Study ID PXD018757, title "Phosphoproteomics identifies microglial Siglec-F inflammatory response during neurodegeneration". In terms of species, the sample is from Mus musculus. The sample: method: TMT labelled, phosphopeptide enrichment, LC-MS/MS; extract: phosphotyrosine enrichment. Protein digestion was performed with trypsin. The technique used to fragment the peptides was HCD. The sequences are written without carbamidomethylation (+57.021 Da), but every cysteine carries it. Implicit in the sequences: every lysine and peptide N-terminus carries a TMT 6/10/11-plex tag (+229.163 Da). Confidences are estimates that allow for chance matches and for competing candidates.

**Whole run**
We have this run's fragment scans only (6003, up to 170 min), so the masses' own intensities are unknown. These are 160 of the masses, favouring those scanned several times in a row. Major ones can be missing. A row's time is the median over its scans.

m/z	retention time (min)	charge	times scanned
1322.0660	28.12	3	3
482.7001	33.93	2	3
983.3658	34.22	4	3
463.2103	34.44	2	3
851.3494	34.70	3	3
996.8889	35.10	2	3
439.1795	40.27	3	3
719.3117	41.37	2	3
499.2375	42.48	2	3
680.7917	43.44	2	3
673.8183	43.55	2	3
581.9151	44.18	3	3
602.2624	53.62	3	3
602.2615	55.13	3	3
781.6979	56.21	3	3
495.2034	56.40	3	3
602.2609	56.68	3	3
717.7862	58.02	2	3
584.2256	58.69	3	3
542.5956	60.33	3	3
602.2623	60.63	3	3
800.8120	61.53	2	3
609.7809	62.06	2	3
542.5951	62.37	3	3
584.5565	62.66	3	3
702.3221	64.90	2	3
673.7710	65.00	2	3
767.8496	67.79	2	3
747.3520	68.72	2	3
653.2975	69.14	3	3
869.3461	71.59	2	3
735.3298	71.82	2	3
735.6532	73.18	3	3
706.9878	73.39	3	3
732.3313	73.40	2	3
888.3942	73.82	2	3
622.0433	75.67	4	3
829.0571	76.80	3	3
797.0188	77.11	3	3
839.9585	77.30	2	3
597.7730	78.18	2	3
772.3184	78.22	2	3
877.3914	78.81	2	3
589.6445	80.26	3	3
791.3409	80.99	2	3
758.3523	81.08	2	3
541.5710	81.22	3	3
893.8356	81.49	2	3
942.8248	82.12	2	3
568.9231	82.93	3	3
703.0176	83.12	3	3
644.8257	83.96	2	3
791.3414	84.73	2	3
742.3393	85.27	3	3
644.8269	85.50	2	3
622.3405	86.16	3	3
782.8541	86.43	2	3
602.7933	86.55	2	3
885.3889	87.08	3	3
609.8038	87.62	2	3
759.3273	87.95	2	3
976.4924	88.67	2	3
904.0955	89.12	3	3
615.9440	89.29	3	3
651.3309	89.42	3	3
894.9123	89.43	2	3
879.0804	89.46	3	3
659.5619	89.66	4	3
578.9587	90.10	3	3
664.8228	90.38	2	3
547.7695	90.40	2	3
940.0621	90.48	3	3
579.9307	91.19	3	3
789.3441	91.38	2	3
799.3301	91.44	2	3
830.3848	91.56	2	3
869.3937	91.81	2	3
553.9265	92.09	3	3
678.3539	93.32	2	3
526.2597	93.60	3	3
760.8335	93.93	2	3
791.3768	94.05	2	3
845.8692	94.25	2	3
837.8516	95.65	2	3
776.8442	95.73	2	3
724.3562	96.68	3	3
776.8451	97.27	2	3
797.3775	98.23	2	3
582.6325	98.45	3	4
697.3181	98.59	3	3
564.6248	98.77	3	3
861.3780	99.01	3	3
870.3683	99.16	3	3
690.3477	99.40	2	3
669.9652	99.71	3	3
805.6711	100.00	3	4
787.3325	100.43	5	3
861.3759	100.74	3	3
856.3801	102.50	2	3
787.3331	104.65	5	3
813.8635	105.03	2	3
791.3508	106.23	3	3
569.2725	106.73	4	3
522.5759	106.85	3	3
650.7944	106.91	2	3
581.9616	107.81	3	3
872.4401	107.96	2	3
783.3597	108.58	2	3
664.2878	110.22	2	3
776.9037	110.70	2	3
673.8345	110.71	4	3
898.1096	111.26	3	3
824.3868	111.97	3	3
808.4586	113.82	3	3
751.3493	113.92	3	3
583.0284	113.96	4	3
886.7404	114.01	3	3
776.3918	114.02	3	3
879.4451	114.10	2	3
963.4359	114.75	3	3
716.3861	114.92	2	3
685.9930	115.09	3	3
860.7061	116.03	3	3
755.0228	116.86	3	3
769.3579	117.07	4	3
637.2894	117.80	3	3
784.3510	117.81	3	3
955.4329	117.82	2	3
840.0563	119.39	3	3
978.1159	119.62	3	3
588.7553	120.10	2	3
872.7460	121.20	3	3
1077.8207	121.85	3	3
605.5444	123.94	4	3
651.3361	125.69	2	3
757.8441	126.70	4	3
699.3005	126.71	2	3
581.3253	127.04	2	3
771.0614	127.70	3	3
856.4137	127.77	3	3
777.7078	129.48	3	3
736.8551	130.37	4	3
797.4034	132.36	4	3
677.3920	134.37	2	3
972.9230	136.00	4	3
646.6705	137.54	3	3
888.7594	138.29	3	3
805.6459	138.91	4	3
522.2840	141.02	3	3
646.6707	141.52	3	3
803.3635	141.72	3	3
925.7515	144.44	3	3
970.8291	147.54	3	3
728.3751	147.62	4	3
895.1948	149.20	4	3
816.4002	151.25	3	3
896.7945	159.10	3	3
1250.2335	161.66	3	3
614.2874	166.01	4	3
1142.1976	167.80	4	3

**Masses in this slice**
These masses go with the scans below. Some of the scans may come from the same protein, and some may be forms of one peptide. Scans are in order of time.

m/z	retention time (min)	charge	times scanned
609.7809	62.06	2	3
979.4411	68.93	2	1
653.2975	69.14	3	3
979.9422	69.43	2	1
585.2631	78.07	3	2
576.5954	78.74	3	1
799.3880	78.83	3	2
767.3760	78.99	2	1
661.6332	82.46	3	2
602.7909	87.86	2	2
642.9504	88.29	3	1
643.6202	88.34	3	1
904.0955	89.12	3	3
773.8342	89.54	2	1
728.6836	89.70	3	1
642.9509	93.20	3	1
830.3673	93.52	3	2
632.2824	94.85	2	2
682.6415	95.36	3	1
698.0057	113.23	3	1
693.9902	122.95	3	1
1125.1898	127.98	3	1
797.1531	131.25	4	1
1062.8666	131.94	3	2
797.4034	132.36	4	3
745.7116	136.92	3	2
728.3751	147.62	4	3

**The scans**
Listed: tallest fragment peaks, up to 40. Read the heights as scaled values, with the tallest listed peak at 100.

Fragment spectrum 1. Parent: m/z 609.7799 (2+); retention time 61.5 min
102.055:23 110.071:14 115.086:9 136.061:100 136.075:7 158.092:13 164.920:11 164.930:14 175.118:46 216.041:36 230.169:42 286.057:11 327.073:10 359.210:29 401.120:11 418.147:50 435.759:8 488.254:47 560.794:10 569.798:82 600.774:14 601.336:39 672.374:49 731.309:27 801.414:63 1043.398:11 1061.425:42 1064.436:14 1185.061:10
Explained peaks:
102.055  imm(E)
136.075  imm(Y)
158.092  y1-NH3
175.118  y1
216.041  imm(Y(ph))
230.169  tag ion
359.210  b1
401.120  y2-NH3
418.147  y2
488.254  b2
560.794  p-H3PO4²⁺
600.774  p-H2O²⁺
601.336  b3
672.374  b4
731.309  y5
801.414  b5
Proposed peptide: EEIAEY[+79.9663]R
Match confidence: confident, 99%
Protein: Neurofilament medium polypeptide (Nefm, P08553)

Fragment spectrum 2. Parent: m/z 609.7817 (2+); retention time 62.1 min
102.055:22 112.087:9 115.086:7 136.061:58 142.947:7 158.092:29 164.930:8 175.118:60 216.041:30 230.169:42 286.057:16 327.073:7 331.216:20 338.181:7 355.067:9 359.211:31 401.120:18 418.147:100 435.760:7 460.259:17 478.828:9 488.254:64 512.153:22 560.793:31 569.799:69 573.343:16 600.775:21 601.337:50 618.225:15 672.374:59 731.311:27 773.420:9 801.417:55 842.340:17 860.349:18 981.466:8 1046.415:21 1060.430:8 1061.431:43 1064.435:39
Same precursor as scan 1. The peaks in common include that scan's b1, b2, b3, b4, b5, y1, y2 and y5.
Explained peaks:
102.055  imm(E)
112.087  imm(R-NH3)
158.092  y1-NH3
175.118  y1
216.041  imm(Y(ph))
230.169  tag ion
331.216  a1
359.211  b1
401.120  y2-NH3
418.147  y2
460.259  a2
488.254  b2
560.793  p-H3PO4²⁺
573.343  a3
600.775  p-H2O²⁺
601.337  b3
618.225  y4
672.374  b4
731.311  y5
773.420  a5
801.417  b5
842.340  y6-H2O
860.349  y6
Proposed peptide: EEIAEY[+79.9663]R
Match confidence: confident, 99%
Protein: Neurofilament medium polypeptide (Nefm, P08553)

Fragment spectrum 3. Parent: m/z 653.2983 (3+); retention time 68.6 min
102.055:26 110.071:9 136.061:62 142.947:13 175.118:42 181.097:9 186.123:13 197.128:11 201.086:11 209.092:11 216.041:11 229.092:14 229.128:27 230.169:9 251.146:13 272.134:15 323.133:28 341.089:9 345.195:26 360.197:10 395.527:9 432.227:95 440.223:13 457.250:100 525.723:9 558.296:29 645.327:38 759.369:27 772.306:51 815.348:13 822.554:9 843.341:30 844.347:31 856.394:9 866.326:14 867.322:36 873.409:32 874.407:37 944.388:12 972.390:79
Explained peaks:
102.055  imm(E)
175.118  y1
201.086  AE internal
216.041  imm(Y(ph))
229.092  NN internal
229.128  y4²⁺
230.169  tag ion
272.134  y2-NH3
341.089  PY[+79.9663] internal
345.195  b1
360.197  y3
432.227  b2
440.223  y4-NH3
457.250  y4
558.296  y5
645.327  y6
759.369  y7
772.306  b4
815.348  a5
843.341  b5
844.347  b5+i
856.394  y8-NH3
873.409  y8
944.388  a6
972.390  b6
Proposed peptide: DSPY[+79.9663]AEINNSTPANR
Match confidence: fairly confident, 90%
Also possible: DS[+79.9663]PYAEINNSTPANR (doubtful, 5%)
Protein: Multiple epidermal growth factor-like domains protein 10 (Megf10, Q6DIB5)

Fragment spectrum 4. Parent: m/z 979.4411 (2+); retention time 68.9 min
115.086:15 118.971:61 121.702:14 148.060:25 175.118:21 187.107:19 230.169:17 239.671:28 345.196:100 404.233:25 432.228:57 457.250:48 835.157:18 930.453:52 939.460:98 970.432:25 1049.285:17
Explained peaks:
175.118  y1
230.169  tag ion
345.196  b1
404.233  a2
432.228  b2
457.250  y4
930.453  p-H3PO4²⁺
970.432  p-H2O²⁺
Proposed peptide: DSPYAEINNST[+79.9663]PANR
Match confidence: tentative, 40%
Also possible: DSPY[+79.9663]AEINNSTPANR (tentative, 40%); DSPYAEINNS[+79.9663]TPANR (doubtful, 10%)
Protein: Multiple epidermal growth factor-like domains protein 10 (Megf10, Q6DIB5)

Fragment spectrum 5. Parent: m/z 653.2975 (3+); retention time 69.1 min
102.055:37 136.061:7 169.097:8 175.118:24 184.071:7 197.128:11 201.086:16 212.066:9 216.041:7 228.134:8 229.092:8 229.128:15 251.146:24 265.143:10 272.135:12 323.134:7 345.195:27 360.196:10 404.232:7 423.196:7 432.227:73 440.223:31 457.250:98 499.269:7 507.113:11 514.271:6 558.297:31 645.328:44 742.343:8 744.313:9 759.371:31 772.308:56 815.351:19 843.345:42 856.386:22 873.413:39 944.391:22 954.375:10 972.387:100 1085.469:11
The same precursor as scan 3. The peaks in common include that scan's y1, y3, y4, y4²⁺, y5, y6, y7 and y8.
Explained peaks:
102.055  imm(E)
169.097  PA internal
175.118  y1
201.086  AE internal
216.041  imm(Y(ph))
228.134  IN internal
229.092  NN internal
229.128  y4²⁺
272.135  y2-NH3
345.195  b1
360.196  y3
404.232  a2
432.227  b2
440.223  y4-NH3
457.250  y4
558.297  y5
645.328  y6
742.343  y7-NH3
744.313  a4
759.371  y7
772.308  b4
815.351  a5
843.345  b5
856.386  y8-NH3
873.413  y8
944.391  a6
954.375  b6-H2O
972.387  b6
1085.469  b7
Proposed peptide: DSPY[+79.9663]AEINNSTPANR
Match confidence: confident, 99%
Protein: Multiple epidermal growth factor-like domains protein 10 (Megf10, Q6DIB5)

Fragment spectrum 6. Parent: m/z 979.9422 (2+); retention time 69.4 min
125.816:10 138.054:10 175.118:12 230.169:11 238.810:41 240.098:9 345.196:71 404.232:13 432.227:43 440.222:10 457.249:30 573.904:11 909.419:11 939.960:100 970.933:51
Explained peaks:
175.118  y1
230.169  tag ion
345.196  b1
404.232  a2
432.227  b2
440.222  y4-NH3
457.249  y4
970.933  p-NH3²⁺
Proposed peptide: DSPY[+79.9663]AEINNSTPANR picked at isotope +1
Match confidence: tentative, 50%
Also possible: DSPYAEINNST[+79.9663]PANR picked at isotope +1 (doubtful, 20%); DSPYAEINNS[+79.9663]TPANR picked at isotope +1 (doubtful, 5%); other (doubtful, 25%)
Protein: Multiple epidermal growth factor-like domains protein 10 (Megf10, Q6DIB5), if the peptide is right

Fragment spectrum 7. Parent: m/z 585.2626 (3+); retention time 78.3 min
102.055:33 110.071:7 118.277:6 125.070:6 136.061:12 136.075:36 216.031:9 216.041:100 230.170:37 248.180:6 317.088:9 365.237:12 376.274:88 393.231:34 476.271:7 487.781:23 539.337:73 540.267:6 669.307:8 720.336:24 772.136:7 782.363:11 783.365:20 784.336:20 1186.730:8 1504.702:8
Explained peaks:
102.055  imm(E)
136.075  imm(Y)
216.041  imm(Y(ph))
230.170  tag ion
365.237  a1
376.274  y1
393.231  b1
476.271  b2-CH4SO
539.337  y2
540.267  b2
669.307  b3
720.336  b4-CH4SO
782.363  y3
784.336  b4
Proposed peptide: YM[+15.9949]EDSTY[+79.9663]YK
Match confidence: fairly confident, 95%
Protein: Focal adhesion kinase 1 (Ptk2, P34152)

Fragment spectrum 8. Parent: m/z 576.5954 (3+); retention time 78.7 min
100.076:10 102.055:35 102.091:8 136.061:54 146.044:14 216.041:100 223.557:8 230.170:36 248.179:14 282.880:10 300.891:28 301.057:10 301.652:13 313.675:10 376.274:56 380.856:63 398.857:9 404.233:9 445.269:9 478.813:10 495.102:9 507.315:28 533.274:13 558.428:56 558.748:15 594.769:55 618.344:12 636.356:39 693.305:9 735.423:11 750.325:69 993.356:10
Explained peaks:
102.055  imm(E)
216.041  imm(Y(ph))
230.170  tag ion
376.274  y1
404.233  b2
507.315  y2
533.274  b3
618.344  y3-H2O
636.356  y3
693.305  b4
735.423  y4
750.325  b5
993.356  b6
Proposed peptide: SSECGY[+79.9663]VEMK
Match confidence: confident, 99%
Protein: Multiple epidermal growth factor-like domains protein 10 (Megf10, Q6DIB5)

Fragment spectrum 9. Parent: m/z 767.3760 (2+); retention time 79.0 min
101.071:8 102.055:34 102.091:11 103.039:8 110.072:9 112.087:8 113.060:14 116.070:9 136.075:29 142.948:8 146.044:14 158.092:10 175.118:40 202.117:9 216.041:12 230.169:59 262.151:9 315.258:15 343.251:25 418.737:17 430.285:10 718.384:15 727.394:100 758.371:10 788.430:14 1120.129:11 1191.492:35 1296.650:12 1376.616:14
Explained peaks:
101.071  imm(Q)
102.055  imm(E)
112.087  imm(R-NH3)
136.075  imm(Y)
158.092  y1-NH3
175.118  y1
216.041  imm(Y(ph))
230.169  tag ion
262.151  y2
315.258  a1
343.251  b1
430.285  b2
718.384  p-H3PO4²⁺
758.371  p-H2O²⁺
788.430  b5
1191.492  y9
Proposed peptide: ISEQTY[+79.9663]QLSR
Match confidence: confident, 98%
Protein: Syntaxin-binding protein 1 (Stxbp1, O08599)

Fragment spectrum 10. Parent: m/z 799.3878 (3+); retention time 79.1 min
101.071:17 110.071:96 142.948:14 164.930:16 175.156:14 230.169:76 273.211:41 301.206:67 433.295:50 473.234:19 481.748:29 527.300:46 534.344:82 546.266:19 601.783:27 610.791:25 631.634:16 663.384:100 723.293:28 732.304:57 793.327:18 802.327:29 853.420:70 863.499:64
Explained peaks:
110.071  imm(H)
230.169  tag ion
273.211  a1
301.206  b1
433.295  y2
527.300  b3
534.344  y3
601.783  b9-NH3²⁺
663.384  y4
723.293  b10-NH3²⁺
802.327  b12-NH3²⁺
863.499  y6
Proposed peptide: APEPNNHTEY[+79.9663]ASIETGK
Match confidence: leaning, 75%
Also possible: APEPNNHT[+79.9663]EYASIETGK (doubtful, 15%)
Protein: Tyrosine-protein phosphatase non-receptor type substrate 1 (Sirpa, P97797)

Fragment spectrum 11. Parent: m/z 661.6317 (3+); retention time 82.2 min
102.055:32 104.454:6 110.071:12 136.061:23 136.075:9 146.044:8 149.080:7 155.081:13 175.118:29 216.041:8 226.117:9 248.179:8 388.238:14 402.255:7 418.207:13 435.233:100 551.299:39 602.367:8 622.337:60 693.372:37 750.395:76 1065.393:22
Explained peaks:
136.075  imm(Y)
155.081  GP internal
175.118  y1
216.041  imm(Y(ph))
226.117  AGP internal
388.238  b2
418.207  y3-NH3
435.233  y3
551.299  b3
622.337  b4
693.372  b5
750.395  b6
1065.393  y8
Proposed peptide: ASYAAGPASNY[+79.9663]ADPYR
Match confidence: fairly confident, 95%
Protein: Catenin delta-2 (Ctnnd2, O35927)

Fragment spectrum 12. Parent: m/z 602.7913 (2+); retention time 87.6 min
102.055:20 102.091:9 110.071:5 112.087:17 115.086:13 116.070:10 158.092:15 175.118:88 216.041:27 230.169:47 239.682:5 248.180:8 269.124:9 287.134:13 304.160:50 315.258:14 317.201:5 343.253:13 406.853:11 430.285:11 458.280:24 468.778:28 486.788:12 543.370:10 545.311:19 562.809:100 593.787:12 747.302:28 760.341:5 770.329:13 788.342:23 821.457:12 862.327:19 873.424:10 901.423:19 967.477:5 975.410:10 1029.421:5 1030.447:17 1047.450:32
Explained peaks:
102.055  imm(E)
112.087  imm(R-NH3)
158.092  y1-NH3
175.118  y1
216.041  imm(Y(ph))
230.169  tag ion
287.134  y2-NH3
304.160  y2
315.258  a1
343.253  b1
430.285  a2
458.280  b2
545.311  b3
593.787  p-H2O²⁺
747.302  y5
760.341  a4
770.329  b4-H2O
788.342  b4
862.327  y6
873.424  a5
901.423  b5
Proposed peptide: IDSY[+79.9663]IER
Match confidence: confident, 99%
Protein: Mast/stem cell growth factor receptor Kit (Kit, P05532)

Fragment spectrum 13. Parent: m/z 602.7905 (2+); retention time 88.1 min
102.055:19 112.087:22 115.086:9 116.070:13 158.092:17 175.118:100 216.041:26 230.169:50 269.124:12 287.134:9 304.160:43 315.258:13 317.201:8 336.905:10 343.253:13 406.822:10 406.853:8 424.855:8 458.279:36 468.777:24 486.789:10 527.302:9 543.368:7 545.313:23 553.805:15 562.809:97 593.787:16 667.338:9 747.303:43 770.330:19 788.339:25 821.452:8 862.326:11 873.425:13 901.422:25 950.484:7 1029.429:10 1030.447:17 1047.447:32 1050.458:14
The same precursor as scan 12. Shared peaks include scan 12's b2, b3, b4, b5, y1, y2, y5 and y6.
Explained peaks:
102.055  imm(E)
112.087  imm(R-NH3)
158.092  y1-NH3
175.118  y1
216.041  imm(Y(ph))
230.169  tag ion
287.134  y2-NH3
304.160  y2
315.258  a1
343.253  b1
458.279  b2
527.302  b3-H2O
545.313  b3
553.805  p-H3PO4²⁺
593.787  p-H2O²⁺
747.303  y5
770.330  b4-H2O
788.339  b4
862.326  y6
873.425  a5
901.422  b5
Proposed peptide: IDSY[+79.9663]IER
Match confidence: confident, 99%
Protein: Mast/stem cell growth factor receptor Kit (Kit, P05532)

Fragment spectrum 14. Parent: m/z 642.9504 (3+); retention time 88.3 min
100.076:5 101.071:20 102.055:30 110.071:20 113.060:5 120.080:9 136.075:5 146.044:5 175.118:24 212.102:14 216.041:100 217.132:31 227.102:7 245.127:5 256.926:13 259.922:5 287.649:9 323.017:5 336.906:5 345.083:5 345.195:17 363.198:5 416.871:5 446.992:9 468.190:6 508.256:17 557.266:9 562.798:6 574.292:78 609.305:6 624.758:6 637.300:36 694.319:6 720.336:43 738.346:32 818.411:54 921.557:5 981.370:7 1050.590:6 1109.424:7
Explained peaks:
101.071  imm(Q)
102.055  imm(E)
120.080  imm(F)
136.075  imm(Y)
175.118  y1
212.102  PN internal
216.041  imm(Y(ph))
217.132  PF-CO internal
245.127  PF internal
287.649  y5²⁺
345.083  TY[+79.9663] internal
345.195  b1
363.198  y3
508.256  b2
557.266  y5-NH3
574.292  y5
609.305  a3
637.300  b3
720.336  b4-H2O
738.346  b4
818.411  y7
981.370  b5
1109.424  b6
Proposed peptide: DYETY[+79.9663]QPFPNSTR
Match confidence: confident, 99%
Protein: Catenin delta-2 (Ctnnd2, O35927)

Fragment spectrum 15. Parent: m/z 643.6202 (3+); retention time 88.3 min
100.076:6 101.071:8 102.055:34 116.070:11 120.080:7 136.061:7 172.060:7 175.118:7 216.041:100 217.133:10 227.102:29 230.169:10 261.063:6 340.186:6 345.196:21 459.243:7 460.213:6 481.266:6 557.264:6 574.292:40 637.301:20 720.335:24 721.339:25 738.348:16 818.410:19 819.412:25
Explained peaks:
101.071  imm(Q)
102.055  imm(E)
120.080  imm(F)
175.118  y1
216.041  imm(Y(ph))
230.169  tag ion
345.196  b1
460.213  y4-NH3
557.264  y5-NH3
574.292  y5
637.301  b3
720.335  b4-H2O
721.339  b4-H2O+i
738.348  b4
818.410  y7
819.412  y7+i
Proposed peptide: DYETY[+79.9663]QPFPNSTR picked at isotope +2
Match confidence: fairly confident, 95%
Protein: Catenin delta-2 (Ctnnd2, O35927)

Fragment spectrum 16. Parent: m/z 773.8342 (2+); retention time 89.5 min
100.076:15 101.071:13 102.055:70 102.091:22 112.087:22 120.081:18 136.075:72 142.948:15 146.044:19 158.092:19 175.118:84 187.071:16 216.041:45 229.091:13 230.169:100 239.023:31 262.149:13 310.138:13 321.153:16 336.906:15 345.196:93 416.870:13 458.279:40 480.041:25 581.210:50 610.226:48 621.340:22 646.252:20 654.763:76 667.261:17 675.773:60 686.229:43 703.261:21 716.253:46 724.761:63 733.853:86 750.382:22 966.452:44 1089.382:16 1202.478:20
Explained peaks:
102.055  imm(E)
112.087  imm(R-NH3)
136.075  imm(Y)
158.092  y1-NH3
175.118  y1
216.041  imm(Y(ph))
230.169  tag ion
321.153  y2-NH3
345.196  b1
458.279  b2
581.210  y3
621.340  b3
750.382  b4
966.452  b6
1089.382  y7
1202.478  y8
Proposed peptide: DIYETDY[+79.9663]YR
Match confidence: leaning, 80%
Also possible: DIYETDYY[+79.9663]R (doubtful, 15%)
Protein: Insulin receptor (Insr, P15208) (or a close relative)

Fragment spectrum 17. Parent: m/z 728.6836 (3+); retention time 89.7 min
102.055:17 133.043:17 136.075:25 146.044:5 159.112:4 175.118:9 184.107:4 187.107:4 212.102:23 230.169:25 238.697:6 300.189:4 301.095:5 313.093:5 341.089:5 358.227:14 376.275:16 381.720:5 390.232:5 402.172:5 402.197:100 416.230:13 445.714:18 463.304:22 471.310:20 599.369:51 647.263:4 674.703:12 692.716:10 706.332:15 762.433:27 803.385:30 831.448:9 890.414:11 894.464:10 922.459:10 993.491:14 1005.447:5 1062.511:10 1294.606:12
Explained peaks:
133.043  imm(C(cam))
136.075  imm(Y)
159.112  SV-CO internal
187.107  SV internal
230.169  tag ion
313.093  PY[+79.9663]-CO internal
341.089  PY[+79.9663] internal
358.227  b1
376.275  y1
402.197  y4²⁺
445.714  y5²⁺
463.304  y2
471.310  b2
599.369  b3
706.332  y3
762.433  b4
803.385  y4
890.414  y5
894.464  a5
922.459  b5
993.491  b6
1005.447  y6
1062.511  b7-H2O
1294.606  b9
Proposed peptide: QLQYCASVDSPY[+79.9663]SK
Match confidence: confident, 99%
Protein: Catenin delta-2 (Ctnnd2, O35927)

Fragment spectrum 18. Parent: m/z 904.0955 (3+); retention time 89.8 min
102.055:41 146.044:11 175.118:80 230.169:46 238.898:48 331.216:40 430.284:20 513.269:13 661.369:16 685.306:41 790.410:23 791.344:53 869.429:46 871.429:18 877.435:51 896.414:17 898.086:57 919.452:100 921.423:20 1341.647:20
Explained peaks:
102.055  imm(E)
175.118  y1
230.169  tag ion
331.216  b1
430.284  b2
513.269  y8²⁺
661.369  b5
685.306  y10²⁺
790.410  b6
791.344  y12²⁺
869.429  y7
871.429  p-H3PO4³⁺
896.414  y14²⁺
898.086  p-H2O³⁺
919.452  b7
921.423  b14²⁺
Proposed peptide: TVSGSEEPLPDTY[+79.9663]RPPEELER
Match confidence: confident, 98%
Protein: Opalin (Opalin, Q7M750)

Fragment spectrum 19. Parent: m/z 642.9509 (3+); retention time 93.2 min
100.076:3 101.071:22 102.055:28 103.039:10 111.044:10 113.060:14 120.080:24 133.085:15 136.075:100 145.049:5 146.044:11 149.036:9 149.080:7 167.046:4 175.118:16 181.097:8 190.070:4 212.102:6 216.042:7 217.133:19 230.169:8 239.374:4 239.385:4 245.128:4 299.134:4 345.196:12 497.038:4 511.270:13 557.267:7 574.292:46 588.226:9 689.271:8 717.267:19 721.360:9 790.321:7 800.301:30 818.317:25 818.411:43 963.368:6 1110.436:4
The same precursor as scan 14, but 5 min later. A modification may sit on another residue here, which would move the fragments between the two sites. Shared peaks include scan 14's b1, y1, y5 and y7.
Explained peaks:
101.071  imm(Q)
102.055  imm(E)
120.080  imm(F)
136.075  imm(Y)
175.118  y1
212.102  PN internal
216.042  imm(Y(ph))
217.133  PF-CO internal
230.169  tag ion
245.128  PF internal
299.134  PNS internal
345.196  b1
557.267  y5-NH3
574.292  y5
588.226  b2
689.271  a3
717.267  b3
721.360  y6
790.321  a4
800.301  b4-H2O
818.317  b4
818.411  y7
963.368  b5-H2O
Proposed peptide: DY[+79.9663]ETYQPFPNSTR
Match confidence: confident, 99%
Protein: Catenin delta-2 (Ctnnd2, O35927)

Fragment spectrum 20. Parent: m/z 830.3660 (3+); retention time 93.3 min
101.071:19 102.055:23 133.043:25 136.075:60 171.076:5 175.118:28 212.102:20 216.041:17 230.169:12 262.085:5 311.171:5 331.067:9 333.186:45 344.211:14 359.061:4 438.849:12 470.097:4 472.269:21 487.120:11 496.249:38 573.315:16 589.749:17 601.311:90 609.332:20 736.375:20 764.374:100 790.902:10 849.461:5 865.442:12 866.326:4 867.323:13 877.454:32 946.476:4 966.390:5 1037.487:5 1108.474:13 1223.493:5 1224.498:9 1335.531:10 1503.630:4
Explained peaks:
101.071  imm(Q)
102.055  imm(E)
133.043  imm(C(cam))
136.075  imm(Y)
175.118  y1
216.041  imm(Y(ph))
230.169  tag ion
262.085  CT internal
331.067  DY[+79.9663]-CO internal
333.186  y3
344.211  b1
359.061  DY[+79.9663] internal
472.269  b2
487.120  QDY[+79.9663] internal
496.249  y4
573.315  a3
601.311  b3
609.332  y5
736.375  a4
764.374  b4
849.461  a5
865.442  y7
877.454  b5
1037.487  b6
1108.474  y8
1223.493  y9
Proposed peptide: NQEYICTQDY[+79.9663]QQLYGTR
Match confidence: confident, 99%
Protein: Actin-binding LIM protein 3 (Ablim3, Q69ZX8)

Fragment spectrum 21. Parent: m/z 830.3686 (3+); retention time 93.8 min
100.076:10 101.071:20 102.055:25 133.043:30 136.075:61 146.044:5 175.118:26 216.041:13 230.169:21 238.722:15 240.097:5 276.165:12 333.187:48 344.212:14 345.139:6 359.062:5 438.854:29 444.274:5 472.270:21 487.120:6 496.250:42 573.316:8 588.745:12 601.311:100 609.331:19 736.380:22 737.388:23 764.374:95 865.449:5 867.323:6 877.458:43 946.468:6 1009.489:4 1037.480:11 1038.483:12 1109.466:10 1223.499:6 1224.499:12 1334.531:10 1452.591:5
The same precursor as scan 20. The peaks in common include that scan's b5, b6, y1, y3, y4, y5, y7 and y9.
Explained peaks:
101.071  imm(Q)
102.055  imm(E)
133.043  imm(C(cam))
136.075  imm(Y)
175.118  y1
216.041  imm(Y(ph))
230.169  tag ion
276.165  y2
333.187  y3
344.212  b1
345.139  TQD internal
359.062  DY[+79.9663] internal
444.274  a2
472.270  b2
487.120  QDY[+79.9663] internal
496.250  y4
573.316  a3
601.311  b3
609.331  y5
736.380  a4
737.388  y6
764.374  b4
865.449  y7
877.458  b5
1009.489  a6
1037.480  b6
1038.483  b6+i
1223.499  y9
1334.531  y10-NH3
Proposed peptide: NQEYICTQDY[+79.9663]QQLYGTR
Match confidence: confident, 99%
Protein: Actin-binding LIM protein 3 (Ablim3, Q69ZX8)

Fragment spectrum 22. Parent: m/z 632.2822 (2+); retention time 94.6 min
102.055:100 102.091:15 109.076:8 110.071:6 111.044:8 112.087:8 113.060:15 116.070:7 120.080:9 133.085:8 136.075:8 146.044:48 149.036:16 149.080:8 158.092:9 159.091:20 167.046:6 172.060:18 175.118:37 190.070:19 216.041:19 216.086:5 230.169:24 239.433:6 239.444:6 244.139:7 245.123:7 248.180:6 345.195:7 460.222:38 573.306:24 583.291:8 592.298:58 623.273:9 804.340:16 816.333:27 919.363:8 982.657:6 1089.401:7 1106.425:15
Explained peaks:
112.087  imm(R-NH3)
136.075  imm(Y)
158.092  y1-NH3
159.091  imm(W)
175.118  y1
216.041  imm(Y(ph))
230.169  tag ion
244.139  y2-H2O
245.123  y2-NH3
345.195  b1
460.222  b2
573.306  b3
583.291  p-H3PO4²⁺
623.273  p-H2O²⁺
804.340  y5
816.333  b4
919.363  y6
Proposed peptide: DDIY[+79.9663]WSR
Match confidence: confident, 99%
Protein: Junctional cadherin 5-associated protein (Jcad, Q5DTX6)

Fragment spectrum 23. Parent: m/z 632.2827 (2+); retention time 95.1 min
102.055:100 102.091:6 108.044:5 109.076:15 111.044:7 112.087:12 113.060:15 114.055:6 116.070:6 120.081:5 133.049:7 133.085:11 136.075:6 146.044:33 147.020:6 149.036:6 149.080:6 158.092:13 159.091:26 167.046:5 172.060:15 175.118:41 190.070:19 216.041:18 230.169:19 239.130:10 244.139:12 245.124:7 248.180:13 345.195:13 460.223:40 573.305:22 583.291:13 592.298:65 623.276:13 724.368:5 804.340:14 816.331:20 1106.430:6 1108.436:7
The same precursor as scan 22. The peaks in common include that scan's b1, b2, b3, b4, y1 and y5.
Explained peaks:
112.087  imm(R-NH3)
136.075  imm(Y)
158.092  y1-NH3
159.091  imm(W)
175.118  y1
216.041  imm(Y(ph))
230.169  tag ion
244.139  y2-H2O
245.124  y2-NH3
345.195  b1
460.223  b2
573.305  b3
583.291  p-H3PO4²⁺
623.276  p-H2O²⁺
804.340  y5
816.331  b4
Proposed peptide: DDIY[+79.9663]WSR
Match confidence: confident, 99%
Protein: Junctional cadherin 5-associated protein (Jcad, Q5DTX6)

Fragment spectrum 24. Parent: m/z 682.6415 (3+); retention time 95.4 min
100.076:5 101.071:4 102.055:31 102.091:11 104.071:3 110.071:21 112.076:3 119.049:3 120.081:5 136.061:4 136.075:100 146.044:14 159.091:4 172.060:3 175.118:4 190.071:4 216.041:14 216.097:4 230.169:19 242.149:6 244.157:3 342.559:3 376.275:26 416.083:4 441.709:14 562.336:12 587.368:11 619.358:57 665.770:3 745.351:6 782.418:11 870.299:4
Explained peaks: none
Proposed peptide: not identified

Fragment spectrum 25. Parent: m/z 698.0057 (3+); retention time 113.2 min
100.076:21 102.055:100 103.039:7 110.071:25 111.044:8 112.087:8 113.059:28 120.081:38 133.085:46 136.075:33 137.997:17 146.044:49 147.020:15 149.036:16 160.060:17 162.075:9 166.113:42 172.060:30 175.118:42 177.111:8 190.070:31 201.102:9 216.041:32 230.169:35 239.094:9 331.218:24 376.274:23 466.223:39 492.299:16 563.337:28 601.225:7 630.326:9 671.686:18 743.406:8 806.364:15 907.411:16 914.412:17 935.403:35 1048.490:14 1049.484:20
Explained peaks:
102.055  imm(E)
112.087  imm(R-NH3)
136.075  imm(Y)
166.113  y2²⁺
175.118  y1
216.041  imm(Y(ph))
230.169  tag ion
331.218  y2
466.223  y7²⁺
492.299  b2
563.337  b3
601.225  PCEVD internal
806.364  b4
907.411  a5
914.412  y7-NH3
935.403  b5
1048.490  b6
Proposed peptide: YVAY[+79.9663]EILPCEVDRR
Match confidence: confident, 99%
Protein: Rhomboid-related protein 1 (Rhbdl1, Q8VC82)

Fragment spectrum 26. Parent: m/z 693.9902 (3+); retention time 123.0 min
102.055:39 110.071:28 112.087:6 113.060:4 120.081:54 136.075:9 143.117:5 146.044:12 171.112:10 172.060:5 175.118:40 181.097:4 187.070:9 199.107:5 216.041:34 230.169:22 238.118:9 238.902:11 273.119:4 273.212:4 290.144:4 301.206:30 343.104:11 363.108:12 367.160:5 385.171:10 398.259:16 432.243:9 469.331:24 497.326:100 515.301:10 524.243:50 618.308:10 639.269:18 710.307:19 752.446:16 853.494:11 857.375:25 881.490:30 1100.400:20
Explained peaks:
102.055  imm(E)
112.087  imm(R-NH3)
120.081  imm(F)
136.075  imm(Y)
171.112  PT-CO internal
175.118  y1
181.097  PT-H2O internal
187.070  GE internal
199.107  PT internal
216.041  imm(Y(ph))
230.169  tag ion
273.119  y2-NH3
273.212  a1
290.144  y2
301.206  b1
343.104  VY[+79.9663] internal
385.171  PTGE internal
398.259  b2
469.331  a3
497.326  b3
524.243  y4
639.269  y5
710.307  y6
752.446  b6
853.494  a7
857.375  y7
881.490  b7
1100.400  y8
Proposed peptide: APVPTGEVY[+79.9663]FADSFDR
Match confidence: confident, 99%
Protein: Calnexin (Canx, P35564)

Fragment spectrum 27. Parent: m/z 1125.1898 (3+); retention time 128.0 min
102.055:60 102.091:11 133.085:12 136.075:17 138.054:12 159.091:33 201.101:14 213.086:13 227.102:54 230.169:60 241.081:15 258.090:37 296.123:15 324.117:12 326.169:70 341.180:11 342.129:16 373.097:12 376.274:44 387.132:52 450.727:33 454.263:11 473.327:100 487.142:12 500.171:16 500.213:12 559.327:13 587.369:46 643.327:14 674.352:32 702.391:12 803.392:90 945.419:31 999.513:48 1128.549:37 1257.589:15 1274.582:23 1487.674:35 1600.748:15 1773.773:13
Explained peaks:
102.055  imm(E)
136.075  imm(Y)
227.102  EP internal
230.169  tag ion
258.090  PC internal
324.117  DEP-H2O internal
326.169  EPV internal
342.129  DEP internal
376.274  y1
387.132  PCE internal
473.327  y2
500.213  EIPC internal
559.327  b3
587.369  y3
674.352  b4
702.391  y4
803.392  b5
945.419  y5
999.513  b7
1128.549  b8
1257.589  b9
1274.582  y8
1487.674  b11
1600.748  b12
1773.773  y12
Proposed peptide: TIDDEPVEETEIPCEISELY[+79.9663]DNPK
Match confidence: confident, 99%
Protein: Opalin (Opalin, Q7M750)

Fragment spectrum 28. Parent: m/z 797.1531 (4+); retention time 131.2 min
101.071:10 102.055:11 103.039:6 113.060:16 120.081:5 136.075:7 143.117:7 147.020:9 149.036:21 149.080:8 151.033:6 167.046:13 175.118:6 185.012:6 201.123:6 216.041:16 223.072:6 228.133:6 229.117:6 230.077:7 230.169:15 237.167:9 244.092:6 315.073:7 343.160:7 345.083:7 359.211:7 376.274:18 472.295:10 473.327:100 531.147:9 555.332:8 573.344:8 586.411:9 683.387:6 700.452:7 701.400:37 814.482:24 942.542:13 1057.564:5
Explained peaks:
101.071  imm(Q)
102.055  imm(E)
136.075  imm(Y)
201.123  DI-CO internal
216.041  imm(Y(ph))
228.133  IN internal
229.117  DI internal
230.077  ND internal
230.169  tag ion
237.167  y2²⁺
244.092  QD internal
315.073  Y[+79.9663]A internal
343.160  NDI internal
345.083  TY[+79.9663] internal
359.211  b1
376.274  y1
472.295  b2
473.327  y2
531.147  TY[+79.9663]AD internal
555.332  b3-H2O
573.344  b3
586.411  y3
683.387  b4-H2O
700.452  y4
701.400  b4
814.482  b5
942.542  b6
1057.564  b7
Proposed peptide: EITQIQDTNDINDITY[+79.9663]ADLNLPK
Match confidence: leaning, 75%
Also possible: EITQIQDTNDINDIT[+79.9663]YADLNLPK (doubtful, 10%); EITQIQDT[+79.9663]NDINDITYADLNLPK (doubtful, 10%)
Protein: a variant or close relative of Tyrosine-protein phosphatase non-receptor type substrate 1 (Sirpa, P97797)

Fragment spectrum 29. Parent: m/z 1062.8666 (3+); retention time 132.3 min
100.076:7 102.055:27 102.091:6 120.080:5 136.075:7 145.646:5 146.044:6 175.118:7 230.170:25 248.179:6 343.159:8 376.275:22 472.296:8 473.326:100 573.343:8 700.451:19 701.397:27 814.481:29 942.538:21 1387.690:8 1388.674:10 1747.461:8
Explained peaks:
102.055  imm(E)
136.075  imm(Y)
230.170  tag ion
343.159  NDI internal
376.275  y1
472.296  b2
473.326  y2
573.343  b3
700.451  y4
701.397  b4
814.481  b5
942.538  b6
1387.690  b10
Proposed peptide: EITQIQDTNDINDITY[+79.9663]ADLNLPK picked at isotope +1
Match confidence: leaning, 65%
Also possible: EITQIQDTNDINDIT[+79.9663]YADLNLPK picked at isotope +1 (doubtful, 15%); other (doubtful, 20%)
Protein: a variant or close relative of Tyrosine-protein phosphatase non-receptor type substrate 1 (Sirpa, P97797), if the peptide is right

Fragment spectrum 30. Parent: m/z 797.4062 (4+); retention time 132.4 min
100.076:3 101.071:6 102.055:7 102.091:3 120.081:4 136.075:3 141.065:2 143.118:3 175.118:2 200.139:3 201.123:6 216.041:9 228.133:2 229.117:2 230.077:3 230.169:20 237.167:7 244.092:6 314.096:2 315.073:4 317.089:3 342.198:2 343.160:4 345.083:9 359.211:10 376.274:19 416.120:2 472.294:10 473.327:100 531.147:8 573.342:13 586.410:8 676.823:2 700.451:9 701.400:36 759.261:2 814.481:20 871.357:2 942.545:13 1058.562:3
Explained peaks:
101.071  imm(Q)
102.055  imm(E)
136.075  imm(Y)
200.139  IN-CO internal
201.123  DI-CO internal
216.041  imm(Y(ph))
228.133  IN internal
229.117  DI internal
230.077  ND internal
230.169  tag ion
237.167  y2²⁺
244.092  QD internal
315.073  Y[+79.9663]A internal
317.089  TY[+79.9663]-CO internal
343.160  NDI internal
345.083  TY[+79.9663] internal
359.211  b1
376.274  y1
416.120  TY[+79.9663]A internal
472.294  b2
473.327  y2
531.147  TY[+79.9663]AD internal
573.342  b3
586.410  y3
700.451  y4
701.400  b4
814.481  b5
942.545  b6
Proposed peptide: EITQIQDTNDINDITY[+79.9663]ADLNLPK picked at isotope +1
Match confidence: tentative, 60%
Also possible: EITQIQDT[+79.9663]NDINDITYADLNLPK picked at isotope +1 (doubtful, 15%); EITQIQDTNDINDIT[+79.9663]YADLNLPK picked at isotope +1 (doubtful, 15%)
Protein: a variant or close relative of Tyrosine-protein phosphatase non-receptor type substrate 1 (Sirpa, P97797)

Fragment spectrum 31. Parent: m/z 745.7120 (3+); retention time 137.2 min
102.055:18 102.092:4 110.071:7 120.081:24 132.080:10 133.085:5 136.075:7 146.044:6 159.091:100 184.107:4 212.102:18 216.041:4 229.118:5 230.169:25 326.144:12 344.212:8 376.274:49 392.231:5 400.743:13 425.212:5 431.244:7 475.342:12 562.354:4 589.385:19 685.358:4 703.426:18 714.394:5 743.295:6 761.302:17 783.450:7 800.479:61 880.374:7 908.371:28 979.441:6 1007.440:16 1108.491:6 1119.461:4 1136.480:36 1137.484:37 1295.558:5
Explained peaks:
102.055  imm(E)
120.081  imm(F)
136.075  imm(Y)
159.091  imm(W)
184.107  PN-CO internal
212.102  PN internal
216.041  imm(Y(ph))
229.118  VE internal
230.169  tag ion
326.144  PNN internal
344.212  b1
376.274  y1
392.231  y5-NH3²⁺
400.743  y5²⁺
425.212  PNNV internal
431.244  b2
475.342  y2
589.385  y3
703.426  y4
743.295  b4-H2O
761.302  b4
783.450  y5-NH3
800.479  y5
880.374  a5
908.371  b5
979.441  a6
1007.440  b6
1108.491  a7
1119.461  b7-NH3
1136.480  b7
1137.484  b7+i
Proposed peptide: NSSY[+79.9663]FVEWIPNNVK
Match confidence: confident, 99%
Protein: Tubulin beta-2A chain (Tubb2a, Q7TMM9) (or a close relative)

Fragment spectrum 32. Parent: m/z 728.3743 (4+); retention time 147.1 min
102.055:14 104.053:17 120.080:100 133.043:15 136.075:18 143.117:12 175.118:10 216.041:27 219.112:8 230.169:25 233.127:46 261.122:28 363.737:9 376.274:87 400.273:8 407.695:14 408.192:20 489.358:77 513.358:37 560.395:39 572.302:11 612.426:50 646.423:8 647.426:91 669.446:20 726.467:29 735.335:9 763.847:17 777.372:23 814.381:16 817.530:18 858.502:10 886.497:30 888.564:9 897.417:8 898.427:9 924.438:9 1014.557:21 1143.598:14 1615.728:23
Explained peaks:
102.055  imm(E)
120.080  imm(F)
133.043  imm(C(cam))
136.075  imm(Y)
216.041  imm(Y(ph))
219.112  FA internal
230.169  tag ion
233.127  PY-CO internal
261.122  PY internal
376.274  y1
400.273  b2
408.192  PYF internal
489.358  y2
513.358  b3
560.395  y3
612.426  b4
647.426  y4
669.446  b5
726.467  b6
817.530  y6
858.502  a7
886.497  b7
888.564  y7
1014.557  b8
1143.598  b9
1615.728  b13
Proposed peptide: IGIVGGCQEY[+79.9663]TGAPYFAGISALK
Match confidence: leaning, 70%
Also possible: IGIVGGCQEYTGAPY[+79.9663]FAGISALK (doubtful, 20%); IGIVGGCQEYT[+79.9663]GAPYFAGISALK (doubtful, 5%)
Protein: ATP-dependent (S)-NAD(P)H-hydrate dehydratase (Naxd, Q9CZ42)

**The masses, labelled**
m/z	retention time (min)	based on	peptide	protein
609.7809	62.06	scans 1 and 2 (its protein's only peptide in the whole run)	EEIAEY[+79.9663]R	Nefm (rests on one peptide)
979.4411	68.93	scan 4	DSPYAEINNST[+79.9663]PANR (site uncertain)	Megf10
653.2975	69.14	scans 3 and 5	DSPY[+79.9663]AEINNSTPANR	Megf10
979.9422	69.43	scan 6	DSPY[+79.9663]AEINNSTPANR picked at isotope +1 (uncertain)	Megf10, if the peptide is right
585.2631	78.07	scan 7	YM[+15.9949]EDSTY[+79.9663]YK	Ptk2
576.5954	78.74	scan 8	SSECGY[+79.9663]VEMK	Megf10
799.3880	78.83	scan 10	APEPNNHTEY[+79.9663]ASIETGK (site uncertain)	Sirpa
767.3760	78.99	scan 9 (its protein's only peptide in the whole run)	ISEQTY[+79.9663]QLSR	Stxbp1 (rests on one peptide)
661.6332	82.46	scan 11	ASYAAGPASNY[+79.9663]ADPYR	Ctnnd2
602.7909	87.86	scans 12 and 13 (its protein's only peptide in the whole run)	IDSY[+79.9663]IER	Kit (rests on one peptide)
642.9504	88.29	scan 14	DYETY[+79.9663]QPFPNSTR	Ctnnd2
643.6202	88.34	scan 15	DYETY[+79.9663]QPFPNSTR picked at isotope +2	Ctnnd2
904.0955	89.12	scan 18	TVSGSEEPLPDTY[+79.9663]RPPEELER	Opalin
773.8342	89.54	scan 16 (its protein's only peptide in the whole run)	DIYETDY[+79.9663]YR (site uncertain)	Insr (or a close relative) (rests on one peptide)
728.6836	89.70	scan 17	QLQYCASVDSPY[+79.9663]SK	Ctnnd2
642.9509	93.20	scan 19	DY[+79.9663]ETYQPFPNSTR	Ctnnd2
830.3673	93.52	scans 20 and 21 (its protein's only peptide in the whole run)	NQEYICTQDY[+79.9663]QQLYGTR	Ablim3 (rests on one peptide)
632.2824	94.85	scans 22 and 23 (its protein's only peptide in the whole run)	DDIY[+79.9663]WSR	Jcad (rests on one peptide)
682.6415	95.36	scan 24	unassigned	-
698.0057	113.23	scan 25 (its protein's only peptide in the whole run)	YVAY[+79.9663]EILPCEVDRR	Rhbdl1 (rests on one peptide)
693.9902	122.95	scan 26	APVPTGEVY[+79.9663]FADSFDR	Canx
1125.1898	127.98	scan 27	TIDDEPVEETEIPCEISELY[+79.9663]DNPK	Opalin
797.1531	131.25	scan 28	EITQIQDTNDINDITY[+79.9663]ADLNLPK (site uncertain)	a variant or close relative of Sirpa
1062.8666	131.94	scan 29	EITQIQDTNDINDITY[+79.9663]ADLNLPK picked at isotope +1 (uncertain)	a variant or close relative of Sirpa, if the peptide is right
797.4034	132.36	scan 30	EITQIQDTNDINDITY[+79.9663]ADLNLPK picked at isotope +1 (site uncertain)	a variant or close relative of Sirpa
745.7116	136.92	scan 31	NSSY[+79.9663]FVEWIPNNVK	Tubb2a (or a close relative)
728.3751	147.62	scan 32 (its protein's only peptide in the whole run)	IGIVGGCQEY[+79.9663]TGAPYFAGISALK (site uncertain)	Naxd (rests on one peptide)

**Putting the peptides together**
- Scans 3, 4, 5 and 8: 2 peptides of Multiple epidermal growth factor-like domains protein 10 (Megf10, Q6DIB5). These scans cover residues 1043-1052 and 1058-1072 of its 1147 residues. Scan 6 may belong here too.
- Scans 10, 28 and 30: 2 peptides of Tyrosine-protein phosphatase non-receptor type substrate 1 (Sirpa, P97797) or of its close relatives. Scan 29 may belong here too.
- Scans 11, 14, 15, 17 and 19: 3 peptides of Catenin delta-2 (Ctnnd2, O35927). These scans cover residues 486-515 and 1175-1187 of its 1247 residues.
- Scans 18 and 27: 2 peptides of Opalin (Opalin, Q7M750). These scans cover residues 59-82 and 109-129 of its 143 residues.